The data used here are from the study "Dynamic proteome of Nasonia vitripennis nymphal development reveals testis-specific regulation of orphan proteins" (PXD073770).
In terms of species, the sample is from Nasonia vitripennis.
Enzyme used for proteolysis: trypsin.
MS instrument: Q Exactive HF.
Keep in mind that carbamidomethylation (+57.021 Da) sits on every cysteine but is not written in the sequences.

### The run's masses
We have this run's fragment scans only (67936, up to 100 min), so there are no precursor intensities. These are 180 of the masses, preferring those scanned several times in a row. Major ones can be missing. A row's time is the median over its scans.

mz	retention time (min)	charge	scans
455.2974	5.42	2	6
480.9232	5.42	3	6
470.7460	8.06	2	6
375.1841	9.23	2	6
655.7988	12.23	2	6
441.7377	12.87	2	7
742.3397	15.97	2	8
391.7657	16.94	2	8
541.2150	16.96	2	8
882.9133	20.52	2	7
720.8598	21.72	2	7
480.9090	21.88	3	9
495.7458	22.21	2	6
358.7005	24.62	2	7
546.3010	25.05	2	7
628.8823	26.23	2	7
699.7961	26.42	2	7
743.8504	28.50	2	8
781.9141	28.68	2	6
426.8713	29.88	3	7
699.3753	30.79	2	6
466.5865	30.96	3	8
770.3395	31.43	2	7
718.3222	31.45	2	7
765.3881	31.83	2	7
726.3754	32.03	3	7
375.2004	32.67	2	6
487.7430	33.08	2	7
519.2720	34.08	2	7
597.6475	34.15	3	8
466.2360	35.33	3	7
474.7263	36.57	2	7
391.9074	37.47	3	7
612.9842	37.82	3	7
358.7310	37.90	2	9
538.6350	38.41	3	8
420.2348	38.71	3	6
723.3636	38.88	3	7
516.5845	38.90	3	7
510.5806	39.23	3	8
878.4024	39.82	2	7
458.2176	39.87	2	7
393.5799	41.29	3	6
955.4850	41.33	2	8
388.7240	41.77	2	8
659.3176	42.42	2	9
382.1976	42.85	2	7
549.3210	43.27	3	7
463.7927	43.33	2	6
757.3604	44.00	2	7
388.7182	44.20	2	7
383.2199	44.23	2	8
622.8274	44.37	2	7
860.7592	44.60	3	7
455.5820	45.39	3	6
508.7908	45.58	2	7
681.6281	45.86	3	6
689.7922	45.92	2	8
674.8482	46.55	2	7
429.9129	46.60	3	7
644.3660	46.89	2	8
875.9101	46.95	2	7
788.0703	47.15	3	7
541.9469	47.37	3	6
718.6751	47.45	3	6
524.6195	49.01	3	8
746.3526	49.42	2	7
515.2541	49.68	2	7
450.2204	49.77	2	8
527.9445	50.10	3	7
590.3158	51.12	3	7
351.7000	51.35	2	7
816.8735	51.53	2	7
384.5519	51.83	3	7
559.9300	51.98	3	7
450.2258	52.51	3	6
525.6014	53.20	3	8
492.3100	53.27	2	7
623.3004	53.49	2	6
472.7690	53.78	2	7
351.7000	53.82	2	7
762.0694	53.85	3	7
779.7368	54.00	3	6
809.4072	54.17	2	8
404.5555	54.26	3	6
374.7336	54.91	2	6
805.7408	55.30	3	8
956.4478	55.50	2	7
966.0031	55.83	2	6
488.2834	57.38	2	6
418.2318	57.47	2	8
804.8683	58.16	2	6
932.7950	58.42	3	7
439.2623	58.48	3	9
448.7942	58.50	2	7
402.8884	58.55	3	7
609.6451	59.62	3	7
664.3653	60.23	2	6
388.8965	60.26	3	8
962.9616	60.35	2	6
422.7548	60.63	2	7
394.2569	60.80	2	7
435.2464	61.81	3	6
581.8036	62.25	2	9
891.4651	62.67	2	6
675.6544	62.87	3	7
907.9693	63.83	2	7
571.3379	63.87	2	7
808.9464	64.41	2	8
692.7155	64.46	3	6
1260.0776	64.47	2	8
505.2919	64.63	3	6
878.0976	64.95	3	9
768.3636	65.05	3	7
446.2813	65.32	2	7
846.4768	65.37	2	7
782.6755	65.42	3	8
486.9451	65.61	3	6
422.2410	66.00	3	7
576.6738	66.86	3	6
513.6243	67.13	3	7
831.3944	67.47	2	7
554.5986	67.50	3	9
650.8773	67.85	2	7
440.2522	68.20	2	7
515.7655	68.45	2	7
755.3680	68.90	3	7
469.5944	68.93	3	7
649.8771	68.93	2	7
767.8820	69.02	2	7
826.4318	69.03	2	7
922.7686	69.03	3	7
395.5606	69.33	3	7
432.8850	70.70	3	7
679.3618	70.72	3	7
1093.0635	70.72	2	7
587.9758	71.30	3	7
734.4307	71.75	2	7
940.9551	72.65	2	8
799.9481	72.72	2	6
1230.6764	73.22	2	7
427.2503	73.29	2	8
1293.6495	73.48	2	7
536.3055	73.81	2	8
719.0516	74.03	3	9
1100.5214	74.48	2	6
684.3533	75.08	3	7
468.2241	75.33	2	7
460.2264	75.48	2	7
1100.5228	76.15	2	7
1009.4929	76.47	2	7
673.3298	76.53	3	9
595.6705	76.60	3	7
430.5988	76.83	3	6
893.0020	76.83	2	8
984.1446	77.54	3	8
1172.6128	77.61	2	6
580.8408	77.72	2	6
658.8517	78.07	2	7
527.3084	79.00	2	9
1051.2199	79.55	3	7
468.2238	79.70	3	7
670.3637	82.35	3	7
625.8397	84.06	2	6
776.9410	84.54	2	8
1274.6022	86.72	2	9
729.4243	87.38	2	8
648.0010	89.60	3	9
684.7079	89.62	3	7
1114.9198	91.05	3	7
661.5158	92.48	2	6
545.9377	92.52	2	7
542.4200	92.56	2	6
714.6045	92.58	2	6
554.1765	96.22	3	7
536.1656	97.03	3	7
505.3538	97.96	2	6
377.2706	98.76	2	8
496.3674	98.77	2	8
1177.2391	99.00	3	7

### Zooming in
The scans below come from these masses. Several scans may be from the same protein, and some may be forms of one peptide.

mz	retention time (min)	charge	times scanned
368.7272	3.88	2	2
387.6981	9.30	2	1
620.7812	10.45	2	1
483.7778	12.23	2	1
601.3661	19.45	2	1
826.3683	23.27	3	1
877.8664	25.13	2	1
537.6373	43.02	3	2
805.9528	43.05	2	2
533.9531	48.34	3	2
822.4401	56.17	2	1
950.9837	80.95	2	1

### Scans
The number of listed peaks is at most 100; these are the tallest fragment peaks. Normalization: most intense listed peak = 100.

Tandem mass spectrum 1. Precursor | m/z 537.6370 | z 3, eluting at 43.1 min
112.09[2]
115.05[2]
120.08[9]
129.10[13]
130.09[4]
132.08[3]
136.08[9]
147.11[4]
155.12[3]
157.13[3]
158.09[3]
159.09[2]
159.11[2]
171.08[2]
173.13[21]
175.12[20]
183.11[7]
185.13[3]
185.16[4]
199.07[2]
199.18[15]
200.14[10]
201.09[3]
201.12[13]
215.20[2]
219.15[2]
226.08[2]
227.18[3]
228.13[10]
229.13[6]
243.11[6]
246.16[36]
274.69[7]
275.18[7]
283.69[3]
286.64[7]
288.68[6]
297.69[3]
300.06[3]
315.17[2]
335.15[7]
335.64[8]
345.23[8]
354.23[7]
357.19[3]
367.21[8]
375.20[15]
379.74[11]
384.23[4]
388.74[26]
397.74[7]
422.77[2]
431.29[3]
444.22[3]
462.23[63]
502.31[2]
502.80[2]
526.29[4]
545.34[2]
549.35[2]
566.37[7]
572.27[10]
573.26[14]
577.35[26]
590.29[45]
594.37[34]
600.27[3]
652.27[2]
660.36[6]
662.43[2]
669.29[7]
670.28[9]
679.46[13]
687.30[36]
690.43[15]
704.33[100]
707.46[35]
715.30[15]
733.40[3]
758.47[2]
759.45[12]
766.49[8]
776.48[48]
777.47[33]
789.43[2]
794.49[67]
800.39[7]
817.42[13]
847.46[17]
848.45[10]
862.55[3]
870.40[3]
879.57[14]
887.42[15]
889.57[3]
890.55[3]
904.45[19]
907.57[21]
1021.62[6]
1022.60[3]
Peak assignments: 175.12 (y1), 246.16 (y2), 375.20 (y3), 462.23 (y4), 590.29 (y5), 704.33 (y6), 817.42 (y7), 904.45 (y8), 228.13 (b2), 384.23 (b3), 594.37 (b5), 297.69 (b5²⁺), 707.46 (b6), 354.23 (b6²⁺), 794.49 (b7), 397.74 (b7²⁺), 907.57 (b8), 1021.62 (b9), 158.09 (y1-NH3), 229.13 (y2-NH3), 357.19 (y3-H2O), 444.22 (y4-H2O), 572.27 (y5-H2O), 573.26 (y5-NH3), 286.64 (y5-H2O²⁺), 687.30 (y6-NH3), 800.39 (y7-NH3), 887.42 (y8-NH3), 733.40 (y13-NH3²⁺), 367.21 (b3-NH3), 577.35 (b5-NH3), 288.68 (b5-H2O²⁺), 690.43 (b6-NH3), 345.23 (b6-H2O²⁺), 776.48 (b7-H2O), 777.47 (b7-NH3), 388.74 (b7-H2O²⁺), 889.57 (b8-H2O), 890.55 (b8-NH3), 502.31 (b9-H2O²⁺), 502.80 (b9-NH3²⁺), 200.14 (a2), 566.37 (a5), 679.46 (a6), 766.49 (a7), 879.57 (a8), 173.13 (internal LS-CO), 183.11 (internal LS-H2O), 199.18 (internal LL-CO), 201.09 (internal EA), 201.12 (internal LS), 227.18 (internal LL), 243.11 (internal NQ), 315.17 (internal SLN), 112.09 (imm. R-NH3)
First choice: QVRPLLSLNQSEAR
Confidence: 99%

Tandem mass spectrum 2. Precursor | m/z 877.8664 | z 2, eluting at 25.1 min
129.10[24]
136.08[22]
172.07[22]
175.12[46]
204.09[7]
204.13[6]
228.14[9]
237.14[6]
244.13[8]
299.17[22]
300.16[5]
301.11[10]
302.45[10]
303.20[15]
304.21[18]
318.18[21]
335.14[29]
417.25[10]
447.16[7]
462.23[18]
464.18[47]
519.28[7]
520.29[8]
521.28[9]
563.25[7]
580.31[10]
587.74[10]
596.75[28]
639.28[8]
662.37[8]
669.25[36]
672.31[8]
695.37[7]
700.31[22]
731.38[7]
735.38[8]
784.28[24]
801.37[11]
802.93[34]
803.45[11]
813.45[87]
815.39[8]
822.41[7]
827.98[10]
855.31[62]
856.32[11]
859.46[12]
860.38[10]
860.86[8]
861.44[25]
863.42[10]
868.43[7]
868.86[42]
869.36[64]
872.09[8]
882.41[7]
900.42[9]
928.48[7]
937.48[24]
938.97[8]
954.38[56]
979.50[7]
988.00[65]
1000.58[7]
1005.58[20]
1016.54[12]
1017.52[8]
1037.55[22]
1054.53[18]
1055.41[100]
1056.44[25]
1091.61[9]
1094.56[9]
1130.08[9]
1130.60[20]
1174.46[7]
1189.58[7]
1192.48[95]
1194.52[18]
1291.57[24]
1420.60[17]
Peak assignments: 175.12 (y1), 669.25 (y5), 784.28 (y6), 855.31 (y7), 954.38 (y8), 1055.41 (y9), 1192.48 (y10), 596.75 (y10²⁺), 1291.57 (y11), 1420.60 (y12), 172.07 (b2), 335.14 (b3), 464.18 (b4), 563.25 (b5), 700.31 (b6), 801.37 (b7), 900.42 (b8), 1174.46 (y10-H2O), 587.74 (y10-H2O²⁺), 447.16 (b4-NH3), 882.41 (b8-H2O), 868.86 (parent-H2O²⁺), 869.36 (parent-NH3²⁺), 237.14 (internal VH), 136.08 (imm. Y)
First choice: NGYEVHTVADCCSSR
Confidence: 99%

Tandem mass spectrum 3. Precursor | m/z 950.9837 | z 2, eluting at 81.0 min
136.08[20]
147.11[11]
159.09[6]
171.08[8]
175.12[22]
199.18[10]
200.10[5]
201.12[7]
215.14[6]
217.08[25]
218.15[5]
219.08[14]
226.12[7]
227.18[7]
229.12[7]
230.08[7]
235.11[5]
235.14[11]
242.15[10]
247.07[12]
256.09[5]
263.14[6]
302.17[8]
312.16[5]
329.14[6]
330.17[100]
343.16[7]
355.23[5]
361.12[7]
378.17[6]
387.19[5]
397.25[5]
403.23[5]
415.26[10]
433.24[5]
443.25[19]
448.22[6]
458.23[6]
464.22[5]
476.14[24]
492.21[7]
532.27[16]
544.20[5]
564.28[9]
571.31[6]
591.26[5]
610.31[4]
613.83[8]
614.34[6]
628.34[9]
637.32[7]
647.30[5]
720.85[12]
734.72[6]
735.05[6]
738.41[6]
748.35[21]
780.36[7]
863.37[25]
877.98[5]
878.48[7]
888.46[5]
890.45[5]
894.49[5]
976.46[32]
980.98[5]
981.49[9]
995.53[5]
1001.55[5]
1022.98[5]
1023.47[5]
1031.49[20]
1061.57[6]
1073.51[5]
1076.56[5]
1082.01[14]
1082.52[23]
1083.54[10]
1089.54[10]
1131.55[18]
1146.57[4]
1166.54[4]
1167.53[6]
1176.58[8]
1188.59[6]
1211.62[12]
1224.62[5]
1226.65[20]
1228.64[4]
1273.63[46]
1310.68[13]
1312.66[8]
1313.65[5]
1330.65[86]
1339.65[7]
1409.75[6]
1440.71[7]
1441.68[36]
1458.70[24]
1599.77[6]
Peak assignments: 175.12 (y1), 403.23 (y3), 532.27 (y4), 647.30 (y5), 748.35 (y6), 863.37 (y7), 976.46 (y8), 1089.54 (y9), 1176.58 (y10), 1273.63 (y11), 637.32 (y11²⁺), 1330.65 (y12), 1458.70 (y13), 217.08 (b2), 330.17 (b3), 443.25 (b4), 571.31 (b5), 628.34 (b6), 1440.71 (y13-H2O), 1441.68 (y13-NH3), 720.85 (y13-H2O²⁺), 312.16 (b3-H2O), 610.31 (b6-H2O), 302.17 (a3), 415.26 (a4), 199.18 (internal LI-CO), 201.12 (internal SL), 227.18 (internal LI), 229.12 (internal DL), 242.15 (internal IQ), 355.23 (internal LIQ)
First choice: TDLIQGPSLLDTDELDR
Confidence: 90%

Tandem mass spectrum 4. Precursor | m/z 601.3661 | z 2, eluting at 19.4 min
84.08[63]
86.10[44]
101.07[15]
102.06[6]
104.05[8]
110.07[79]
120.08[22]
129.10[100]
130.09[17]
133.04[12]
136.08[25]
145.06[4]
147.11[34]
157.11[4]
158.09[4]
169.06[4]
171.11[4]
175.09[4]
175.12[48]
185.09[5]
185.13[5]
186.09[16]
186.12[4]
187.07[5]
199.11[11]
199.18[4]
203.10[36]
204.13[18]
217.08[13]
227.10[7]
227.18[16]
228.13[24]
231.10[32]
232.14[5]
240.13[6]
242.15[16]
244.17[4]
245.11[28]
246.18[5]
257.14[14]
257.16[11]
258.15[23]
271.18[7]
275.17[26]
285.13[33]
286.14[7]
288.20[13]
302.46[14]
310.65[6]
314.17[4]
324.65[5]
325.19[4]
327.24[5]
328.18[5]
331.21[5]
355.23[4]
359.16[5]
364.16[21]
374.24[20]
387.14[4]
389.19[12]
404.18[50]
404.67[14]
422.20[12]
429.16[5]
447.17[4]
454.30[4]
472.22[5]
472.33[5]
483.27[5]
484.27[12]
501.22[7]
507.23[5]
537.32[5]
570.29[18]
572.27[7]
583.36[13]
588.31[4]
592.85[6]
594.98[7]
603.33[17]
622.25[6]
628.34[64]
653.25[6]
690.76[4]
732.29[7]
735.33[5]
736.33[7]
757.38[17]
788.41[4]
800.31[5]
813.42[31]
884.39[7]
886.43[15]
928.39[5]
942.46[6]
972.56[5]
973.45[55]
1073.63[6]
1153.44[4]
Peak assignments: nothing assigned
First choice: none found
A peptide near this m/z would explain some peaks: HFHPECFNCAHCGK, 3+, precursor 600.91. Ions: 147.11 (y1), 204.13 (y2), 285.13 (b2), 364.16 (y3), 422.20 (b3), 501.22 (y4), 732.29 (y6), 1153.44 (y9)

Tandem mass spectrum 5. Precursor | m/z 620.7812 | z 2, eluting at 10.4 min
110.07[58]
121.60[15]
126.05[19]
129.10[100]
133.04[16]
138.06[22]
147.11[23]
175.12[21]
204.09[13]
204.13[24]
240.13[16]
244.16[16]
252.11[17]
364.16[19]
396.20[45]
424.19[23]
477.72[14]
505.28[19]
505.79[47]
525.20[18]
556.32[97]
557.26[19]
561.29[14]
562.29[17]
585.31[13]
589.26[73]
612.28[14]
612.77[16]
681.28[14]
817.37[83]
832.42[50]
Peak assignments: 147.11 (y1), 204.13 (y2), 364.16 (y3), 817.37 (y7), 477.72 (y8²⁺), 424.19 (b4), 681.28 (b6), 129.10 (y1-H2O), 396.20 (a4), 110.07 (imm. H), 133.04 (imm. C(cam))
First choice: TANHPCPVCGK
Confidence: 99%

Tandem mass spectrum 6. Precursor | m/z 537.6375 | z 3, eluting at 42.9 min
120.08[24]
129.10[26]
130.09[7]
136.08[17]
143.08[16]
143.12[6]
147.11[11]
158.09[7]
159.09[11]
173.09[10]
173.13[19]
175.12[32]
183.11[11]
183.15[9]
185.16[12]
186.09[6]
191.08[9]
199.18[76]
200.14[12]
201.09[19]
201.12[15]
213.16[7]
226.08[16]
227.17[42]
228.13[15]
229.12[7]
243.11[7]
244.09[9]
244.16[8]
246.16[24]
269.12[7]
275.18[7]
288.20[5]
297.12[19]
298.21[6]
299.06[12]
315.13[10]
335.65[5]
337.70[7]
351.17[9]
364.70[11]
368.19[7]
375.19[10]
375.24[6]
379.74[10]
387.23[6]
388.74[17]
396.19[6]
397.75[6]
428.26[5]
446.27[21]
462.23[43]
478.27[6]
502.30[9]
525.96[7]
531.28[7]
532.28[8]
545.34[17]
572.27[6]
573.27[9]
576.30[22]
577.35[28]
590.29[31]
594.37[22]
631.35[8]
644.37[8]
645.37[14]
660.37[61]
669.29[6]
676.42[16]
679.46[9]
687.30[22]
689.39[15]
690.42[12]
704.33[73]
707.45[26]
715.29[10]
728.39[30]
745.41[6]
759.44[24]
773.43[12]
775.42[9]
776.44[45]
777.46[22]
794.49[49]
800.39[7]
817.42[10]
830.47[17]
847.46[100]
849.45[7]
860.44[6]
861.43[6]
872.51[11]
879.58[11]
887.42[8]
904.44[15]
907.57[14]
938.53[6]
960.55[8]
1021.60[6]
Same precursor as scan 1 and at about the same time. Shared peaks include scan 1's b9, y1, y2, y4, y5, y6, y7 and y8.
Peak assignments: 175.12 (y1), 246.16 (y2), 462.23 (y4), 590.29 (y5), 704.33 (y6), 817.42 (y7), 904.44 (y8), 228.13 (b2), 594.37 (b5), 707.45 (b6), 794.49 (b7), 397.75 (b7²⁺), 907.57 (b8), 1021.60 (b9), 158.09 (y1-NH3), 572.27 (y5-H2O), 573.27 (y5-NH3), 687.30 (y6-NH3), 800.39 (y7-NH3), 887.42 (y8-NH3), 577.35 (b5-NH3), 777.46 (b7-NH3), 388.74 (b7-H2O²⁺), 502.30 (b9-H2O²⁺), 200.14 (a2), 679.46 (a6), 879.58 (a8)
First choice: QVRPLLSLNQSEAR
Confidence: 99%

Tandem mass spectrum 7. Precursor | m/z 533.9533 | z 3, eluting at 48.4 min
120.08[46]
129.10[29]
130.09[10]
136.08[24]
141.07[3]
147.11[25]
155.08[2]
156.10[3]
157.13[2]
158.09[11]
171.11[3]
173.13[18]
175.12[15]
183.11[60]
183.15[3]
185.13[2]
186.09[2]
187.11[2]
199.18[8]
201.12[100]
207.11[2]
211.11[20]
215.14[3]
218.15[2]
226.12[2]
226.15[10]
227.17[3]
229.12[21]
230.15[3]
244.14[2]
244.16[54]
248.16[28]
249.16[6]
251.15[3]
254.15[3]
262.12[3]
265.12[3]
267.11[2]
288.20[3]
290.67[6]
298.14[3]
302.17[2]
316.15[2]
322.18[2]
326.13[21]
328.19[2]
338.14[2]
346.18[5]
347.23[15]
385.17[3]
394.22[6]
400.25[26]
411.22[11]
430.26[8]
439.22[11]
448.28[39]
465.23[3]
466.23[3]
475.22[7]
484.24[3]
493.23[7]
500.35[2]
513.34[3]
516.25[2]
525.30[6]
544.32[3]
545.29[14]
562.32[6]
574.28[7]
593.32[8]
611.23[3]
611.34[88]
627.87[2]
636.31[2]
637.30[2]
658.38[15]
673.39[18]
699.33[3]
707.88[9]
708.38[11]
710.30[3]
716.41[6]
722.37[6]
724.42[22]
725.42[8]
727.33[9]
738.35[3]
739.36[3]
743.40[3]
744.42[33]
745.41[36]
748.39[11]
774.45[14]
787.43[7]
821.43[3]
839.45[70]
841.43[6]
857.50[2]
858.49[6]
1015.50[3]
Peak assignments: 147.11 (y1), 400.25 (y4), 513.34 (y5), 774.45 (y8), 627.87 (y13²⁺), 707.88 (y14²⁺), 743.40 (y15²⁺), 186.09 (b2), 727.33 (b7), 129.10 (y1-H2O), 130.09 (y1-NH3), 710.30 (b7-NH3), 158.09 (a2), 699.33 (a7), 120.08 (imm. F), 708.38 (y14²⁺+i)
First choice: NACRPGAVGGFLPGVK
Confidence: 90%
Probable co-eluting peptide: KIVSSTGALSLDSVPK, 3+, precursor 534.64. Ions: 244.16 (y2), 545.29 (y5), 658.38 (y6), 673.39 (b7), 744.42 (b8), 745.41 (y7), 857.50 (b9), 858.49 (y8)

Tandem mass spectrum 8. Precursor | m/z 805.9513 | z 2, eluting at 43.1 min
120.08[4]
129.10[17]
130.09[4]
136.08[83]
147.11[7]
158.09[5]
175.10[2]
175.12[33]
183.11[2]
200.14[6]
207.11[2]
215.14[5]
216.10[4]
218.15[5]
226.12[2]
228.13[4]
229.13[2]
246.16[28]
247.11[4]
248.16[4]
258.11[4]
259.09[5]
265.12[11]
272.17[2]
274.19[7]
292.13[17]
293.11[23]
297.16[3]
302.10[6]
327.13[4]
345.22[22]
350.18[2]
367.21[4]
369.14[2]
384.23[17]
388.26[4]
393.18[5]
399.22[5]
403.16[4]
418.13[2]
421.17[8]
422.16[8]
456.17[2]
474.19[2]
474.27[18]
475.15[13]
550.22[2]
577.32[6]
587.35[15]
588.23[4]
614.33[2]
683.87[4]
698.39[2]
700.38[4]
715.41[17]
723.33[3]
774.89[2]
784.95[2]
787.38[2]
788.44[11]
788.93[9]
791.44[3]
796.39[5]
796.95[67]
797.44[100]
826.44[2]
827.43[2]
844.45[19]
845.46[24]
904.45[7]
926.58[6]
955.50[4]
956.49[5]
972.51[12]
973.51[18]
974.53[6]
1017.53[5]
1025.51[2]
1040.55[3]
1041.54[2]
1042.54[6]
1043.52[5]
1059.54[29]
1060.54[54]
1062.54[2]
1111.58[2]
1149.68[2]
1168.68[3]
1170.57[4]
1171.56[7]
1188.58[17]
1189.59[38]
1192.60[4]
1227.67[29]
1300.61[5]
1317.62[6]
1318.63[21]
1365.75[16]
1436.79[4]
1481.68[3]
Same neutral mass as scan 1, at another charge and at about the same time. The peaks in common include scan 1's b2, b3, y1, y2 and y8.
Peak assignments: 175.12 (y1), 246.16 (y2), 904.45 (y8), 1017.53 (y9), 1227.67 (y11), 614.33 (y11²⁺), 228.13 (b2), 384.23 (b3), 1149.68 (b10), 1365.75 (b12), 1436.79 (b13), 158.09 (y1-NH3), 229.13 (y2-NH3), 683.87 (y12-NH3²⁺), 367.21 (b3-NH3), 200.14 (a2), 796.95 (parent-H2O²⁺), 797.44 (parent-NH3²⁺)
First choice: QVRPLLSLNQSEAR
Confidence: 99%
Probable co-eluting peptide: GAYEESQEQLEAVR, 2+, precursor 804.88. Ions: 274.19 (y2), 292.13 (b3), 345.22 (y3), 421.17 (b4), 474.27 (y4), 550.22 (b5), 587.35 (y5), 715.41 (y6), 844.45 (y7), 972.51 (y8), 1059.54 (y9), 1188.58 (y10), 1317.62 (y11)

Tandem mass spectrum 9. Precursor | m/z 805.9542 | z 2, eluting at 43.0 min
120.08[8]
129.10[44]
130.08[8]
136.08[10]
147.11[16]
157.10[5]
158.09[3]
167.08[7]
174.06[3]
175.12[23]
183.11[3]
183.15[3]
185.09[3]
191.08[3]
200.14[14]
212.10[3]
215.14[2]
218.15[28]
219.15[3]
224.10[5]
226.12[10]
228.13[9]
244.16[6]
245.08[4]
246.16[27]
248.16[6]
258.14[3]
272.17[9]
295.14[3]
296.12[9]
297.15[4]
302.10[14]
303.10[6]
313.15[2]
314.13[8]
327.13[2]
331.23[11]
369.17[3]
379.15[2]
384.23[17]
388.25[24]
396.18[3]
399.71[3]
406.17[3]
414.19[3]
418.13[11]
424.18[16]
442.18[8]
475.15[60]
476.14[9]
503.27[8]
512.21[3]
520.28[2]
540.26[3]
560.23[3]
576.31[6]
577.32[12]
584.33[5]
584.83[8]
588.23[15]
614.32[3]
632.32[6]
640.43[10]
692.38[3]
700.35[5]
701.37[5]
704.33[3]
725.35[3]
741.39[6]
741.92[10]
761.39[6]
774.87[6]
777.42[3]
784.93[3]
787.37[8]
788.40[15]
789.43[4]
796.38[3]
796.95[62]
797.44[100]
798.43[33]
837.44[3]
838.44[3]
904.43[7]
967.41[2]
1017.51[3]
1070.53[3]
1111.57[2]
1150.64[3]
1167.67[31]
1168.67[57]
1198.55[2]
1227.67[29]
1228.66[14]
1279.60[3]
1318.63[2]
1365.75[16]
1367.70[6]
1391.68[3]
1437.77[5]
Same neutral mass as scan 6, in a different charge state and at about the same time. Recurring here: scan 6's b2, y1, y2 and y6.
Peak assignments: 175.12 (y1), 246.16 (y2), 704.33 (y6), 1227.67 (y11), 692.38 (y12²⁺), 741.92 (y13²⁺), 228.13 (b2), 384.23 (b3), 1365.75 (b12), 158.09 (y1-NH3), 200.14 (a2), 796.95 (parent-H2O²⁺), 797.44 (parent-NH3²⁺)
First choice: QVRPLLSLNQSEAR
Confidence: 90%

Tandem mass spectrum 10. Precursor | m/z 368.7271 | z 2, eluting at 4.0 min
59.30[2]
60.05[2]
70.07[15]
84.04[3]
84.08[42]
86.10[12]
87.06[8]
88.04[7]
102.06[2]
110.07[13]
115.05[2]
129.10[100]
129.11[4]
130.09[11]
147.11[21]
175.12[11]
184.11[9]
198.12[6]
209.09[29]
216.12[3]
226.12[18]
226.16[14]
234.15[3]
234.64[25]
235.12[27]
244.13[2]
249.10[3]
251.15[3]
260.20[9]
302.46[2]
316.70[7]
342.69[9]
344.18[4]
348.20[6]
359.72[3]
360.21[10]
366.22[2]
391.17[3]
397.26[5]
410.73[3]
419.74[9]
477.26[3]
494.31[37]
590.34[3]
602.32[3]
Peak assignments: nothing assigned
First choice: unassigned

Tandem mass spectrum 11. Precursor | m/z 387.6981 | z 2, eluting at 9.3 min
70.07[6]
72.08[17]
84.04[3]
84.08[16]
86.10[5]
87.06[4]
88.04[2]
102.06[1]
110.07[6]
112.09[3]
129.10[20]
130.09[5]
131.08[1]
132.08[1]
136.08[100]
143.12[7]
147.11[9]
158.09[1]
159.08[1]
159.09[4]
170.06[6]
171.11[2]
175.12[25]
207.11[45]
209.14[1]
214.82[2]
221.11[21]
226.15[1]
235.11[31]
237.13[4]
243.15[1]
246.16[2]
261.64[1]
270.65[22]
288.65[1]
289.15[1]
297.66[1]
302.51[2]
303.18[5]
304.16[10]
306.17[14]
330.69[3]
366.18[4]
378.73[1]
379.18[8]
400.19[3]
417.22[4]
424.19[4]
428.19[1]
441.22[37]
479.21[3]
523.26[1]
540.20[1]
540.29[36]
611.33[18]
Peak assignments: nothing assigned
First choice: none found

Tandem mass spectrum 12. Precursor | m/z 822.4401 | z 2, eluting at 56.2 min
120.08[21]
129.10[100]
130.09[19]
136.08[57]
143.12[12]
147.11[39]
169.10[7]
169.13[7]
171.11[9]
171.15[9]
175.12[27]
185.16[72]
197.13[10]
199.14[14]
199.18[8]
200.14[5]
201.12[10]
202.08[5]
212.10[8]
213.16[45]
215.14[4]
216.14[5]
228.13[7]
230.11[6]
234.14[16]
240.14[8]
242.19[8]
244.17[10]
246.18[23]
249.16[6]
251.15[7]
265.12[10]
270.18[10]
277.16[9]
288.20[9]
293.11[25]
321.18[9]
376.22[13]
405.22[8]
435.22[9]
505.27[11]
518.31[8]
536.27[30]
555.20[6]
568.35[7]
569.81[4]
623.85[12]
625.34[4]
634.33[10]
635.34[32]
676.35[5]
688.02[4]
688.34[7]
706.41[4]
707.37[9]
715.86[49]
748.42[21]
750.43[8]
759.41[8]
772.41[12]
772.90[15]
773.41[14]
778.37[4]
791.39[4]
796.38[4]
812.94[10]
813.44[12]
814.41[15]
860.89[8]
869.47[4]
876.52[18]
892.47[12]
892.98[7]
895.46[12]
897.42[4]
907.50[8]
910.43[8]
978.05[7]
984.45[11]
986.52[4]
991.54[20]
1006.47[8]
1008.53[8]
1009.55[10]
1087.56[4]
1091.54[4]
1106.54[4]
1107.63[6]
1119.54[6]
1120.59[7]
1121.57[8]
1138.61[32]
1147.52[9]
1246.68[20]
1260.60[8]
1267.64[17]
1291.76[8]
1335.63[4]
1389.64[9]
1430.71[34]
Peak assignments: 147.11 (y1), 234.14 (y2), 321.18 (y3), 435.22 (y4), 536.27 (y5), 635.34 (y6), 748.42 (y7), 876.52 (y8), 991.54 (y9), 1138.61 (y10), 569.81 (y10²⁺), 1267.64 (y11), 634.33 (y11²⁺), 1430.71 (y12), 715.86 (y12²⁺), 772.41 (y13²⁺), 213.16 (b2), 376.22 (b3), 505.27 (b4), 895.46 (b7), 1008.53 (b8), 129.10 (y1-H2O), 130.09 (y1-NH3), 216.14 (y2-H2O), 1120.59 (y10-H2O), 185.16 (a2), 812.94 (parent-H2O²⁺), 201.12 (internal VT), 202.08 (internal NS), 242.19 (internal KI), 249.16 (internal IY-CO), 265.12 (internal YE-CO), 277.16 (internal IY), 293.11 (internal YE), 120.08 (imm. F), 136.08 (imm. Y), 813.44 (parent-H2O²⁺+i)
First choice: VIYEFDKIVTNSSK with an M+1 precursor
Confidence: 99%

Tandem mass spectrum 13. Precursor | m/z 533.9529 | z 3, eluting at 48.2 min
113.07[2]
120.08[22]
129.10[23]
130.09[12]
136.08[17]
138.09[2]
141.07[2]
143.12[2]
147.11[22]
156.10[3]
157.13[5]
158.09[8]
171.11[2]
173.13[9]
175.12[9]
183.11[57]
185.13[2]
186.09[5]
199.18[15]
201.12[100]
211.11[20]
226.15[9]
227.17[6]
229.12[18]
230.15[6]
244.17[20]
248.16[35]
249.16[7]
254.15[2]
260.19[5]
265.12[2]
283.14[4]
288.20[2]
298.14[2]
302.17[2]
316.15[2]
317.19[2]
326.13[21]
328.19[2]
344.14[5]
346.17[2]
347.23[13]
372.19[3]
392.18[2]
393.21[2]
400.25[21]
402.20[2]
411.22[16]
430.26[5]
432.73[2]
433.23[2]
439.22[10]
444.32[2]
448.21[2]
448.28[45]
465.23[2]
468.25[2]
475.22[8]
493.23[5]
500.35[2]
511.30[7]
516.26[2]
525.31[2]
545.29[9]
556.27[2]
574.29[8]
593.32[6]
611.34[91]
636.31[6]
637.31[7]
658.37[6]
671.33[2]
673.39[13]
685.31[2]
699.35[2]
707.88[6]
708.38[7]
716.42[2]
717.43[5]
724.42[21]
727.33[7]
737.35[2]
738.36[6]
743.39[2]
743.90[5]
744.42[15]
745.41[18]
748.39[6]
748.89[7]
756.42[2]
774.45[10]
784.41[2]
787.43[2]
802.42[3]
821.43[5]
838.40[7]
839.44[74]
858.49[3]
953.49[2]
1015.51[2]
The same precursor as scan 7 and at about the same time. The peaks in common include that scan's b2, b7, y1, y4, y8, y14²⁺ and y15²⁺.
Peak assignments: 147.11 (y1), 400.25 (y4), 717.43 (y7), 774.45 (y8), 707.88 (y14²⁺), 743.39 (y15²⁺), 186.09 (b2), 727.33 (b7), 129.10 (y1-H2O), 130.09 (y1-NH3), 158.09 (a2), 120.08 (imm. F), 708.38 (y14²⁺+i)
First choice: NACRPGAVGGFLPGVK
Confidence: 85%
Close rivals: anything else (15%)
Probable co-eluting peptide: LLTTGFDAAR, 2+, precursor 532.79. Ions: 175.12 (y1), 227.17 (b2), 317.19 (y3), 636.31 (y6), 737.35 (y7), 838.40 (y8)

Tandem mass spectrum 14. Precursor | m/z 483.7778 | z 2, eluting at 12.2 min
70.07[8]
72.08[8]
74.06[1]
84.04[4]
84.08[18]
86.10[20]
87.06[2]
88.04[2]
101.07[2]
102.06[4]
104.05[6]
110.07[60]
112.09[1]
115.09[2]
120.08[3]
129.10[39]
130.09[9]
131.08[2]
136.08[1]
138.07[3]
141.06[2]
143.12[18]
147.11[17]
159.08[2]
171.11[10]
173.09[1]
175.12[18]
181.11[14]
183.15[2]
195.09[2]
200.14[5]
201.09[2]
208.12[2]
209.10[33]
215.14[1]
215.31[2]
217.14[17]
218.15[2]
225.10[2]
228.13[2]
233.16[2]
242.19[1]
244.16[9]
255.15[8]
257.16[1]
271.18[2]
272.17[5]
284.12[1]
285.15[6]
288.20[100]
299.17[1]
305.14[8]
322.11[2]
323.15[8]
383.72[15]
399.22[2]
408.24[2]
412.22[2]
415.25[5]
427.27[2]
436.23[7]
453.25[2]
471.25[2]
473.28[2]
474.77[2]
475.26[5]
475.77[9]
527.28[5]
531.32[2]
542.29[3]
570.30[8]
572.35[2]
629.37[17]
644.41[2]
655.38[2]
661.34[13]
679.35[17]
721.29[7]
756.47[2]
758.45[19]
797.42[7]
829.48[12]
Peak assignments: 175.12 (y1), 288.20 (y2), 531.32 (y4), 644.41 (y5), 758.45 (y6), 829.48 (y7), 415.25 (y7²⁺), 209.10 (b2), 323.15 (b3), 436.23 (b4), 679.35 (b6), 271.18 (y2-NH3), 257.16 (y4-H2O²⁺), 305.14 (b3-H2O), 661.34 (b6-H2O), 181.11 (a2), 408.24 (a4), 474.77 (parent-H2O²⁺), 475.26 (parent-NH3²⁺), 200.14 (internal NI-CO), 228.13 (internal NI), 242.19 (internal IK), 299.17 (internal ANI), 427.27 (internal ANIK), 84.08 (imm. K-NH3), 86.10 (imm. L/I), 87.06 (imm. N), 88.04 (imm. D), 110.07 (imm. H), 112.09 (imm. R-NH3)
First choice: HANIKDIR
Confidence: 99%

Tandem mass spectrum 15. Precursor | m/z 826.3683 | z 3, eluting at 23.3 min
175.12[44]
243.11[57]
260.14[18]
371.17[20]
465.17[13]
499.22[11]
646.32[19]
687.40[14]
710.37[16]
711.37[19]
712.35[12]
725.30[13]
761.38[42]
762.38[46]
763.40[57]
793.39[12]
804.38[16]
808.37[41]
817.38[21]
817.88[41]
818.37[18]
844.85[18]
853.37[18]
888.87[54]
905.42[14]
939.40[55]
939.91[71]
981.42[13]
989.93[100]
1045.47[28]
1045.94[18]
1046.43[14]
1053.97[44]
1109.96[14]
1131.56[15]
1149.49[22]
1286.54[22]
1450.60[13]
Peak assignments: 175.12 (y1), 646.32 (y5), 905.42 (y7), 1149.49 (y9), 1286.54 (y10), 725.30 (y11²⁺), 853.37 (y13²⁺), 888.87 (y14²⁺), 939.40 (y15²⁺), 989.93 (y16²⁺), 1053.97 (y17²⁺), 243.11 (b3), 371.17 (b4), 499.22 (b5), 844.85 (y13-NH3²⁺), 981.42 (y16-NH3²⁺), 939.91 (y15²⁺+i)
First choice: AGNQQTTAQQYHDEMQSQQQR
Confidence: 99%

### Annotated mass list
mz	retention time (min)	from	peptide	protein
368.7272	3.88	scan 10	unknown	-
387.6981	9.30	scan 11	unknown	-
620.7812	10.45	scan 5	TANHPCPVCGK	C2H2-type domain-containing protein (A0A7M7J4F8)
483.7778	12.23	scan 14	HANIKDIR	NADH dehydrogenase [ubiquinone] 1 alpha subcomplex subunit 6 (A0A7M6URV2)
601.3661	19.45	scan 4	unknown	-
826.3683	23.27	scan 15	AGNQQTTAQQYHDEMQSQQQR	C2H2-type domain-containing protein (A0A7M7J4F8)
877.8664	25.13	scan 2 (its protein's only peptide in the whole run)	NGYEVHTVADCCSSR	Isochorismatase domain-containing protein 1 (A0A7M7IQP9) (rests on one peptide)
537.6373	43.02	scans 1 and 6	QVRPLLSLNQSEAR	NADH dehydrogenase [ubiquinone] 1 alpha subcomplex subunit 6 (A0A7M6URV2)
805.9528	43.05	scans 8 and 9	QVRPLLSLNQSEAR	NADH dehydrogenase [ubiquinone] 1 alpha subcomplex subunit 6 (A0A7M6URV2)
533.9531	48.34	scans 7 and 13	NACRPGAVGGFLPGVK	RNA-splicing ligase RtcB homolog (A0A7M7G7U7)
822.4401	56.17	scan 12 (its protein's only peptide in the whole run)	VIYEFDKIVTNSSK with an M+1 precursor	Isochorismatase domain-containing protein 1 (A0A7M7IQP9) (rests on one peptide)
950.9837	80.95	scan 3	TDLIQGPSLLDTDELDR	RRM domain-containing protein (A0A7M7QA77)

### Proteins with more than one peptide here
- Scans 1, 6, 8, 9 and 14: 2 peptides of NADH dehydrogenase [ubiquinone] 1 alpha subcomplex subunit 6 (100115994, A0A7M6URV2). These scans cover residues 11-24 and 65-72 of its 123 residues.
- Scans 2 and 12: 2 peptides of Isochorismatase domain-containing protein 1 (100120339, A0A7M7IQP9). These scans cover residues 29-42 and 129-143 of its 203 residues.
- Scans 5 and 15: 2 peptides of C2H2-type domain-containing protein (A0A7M7J4F8). These scans cover residues 706-716 and 888-908 of its 1083 residues.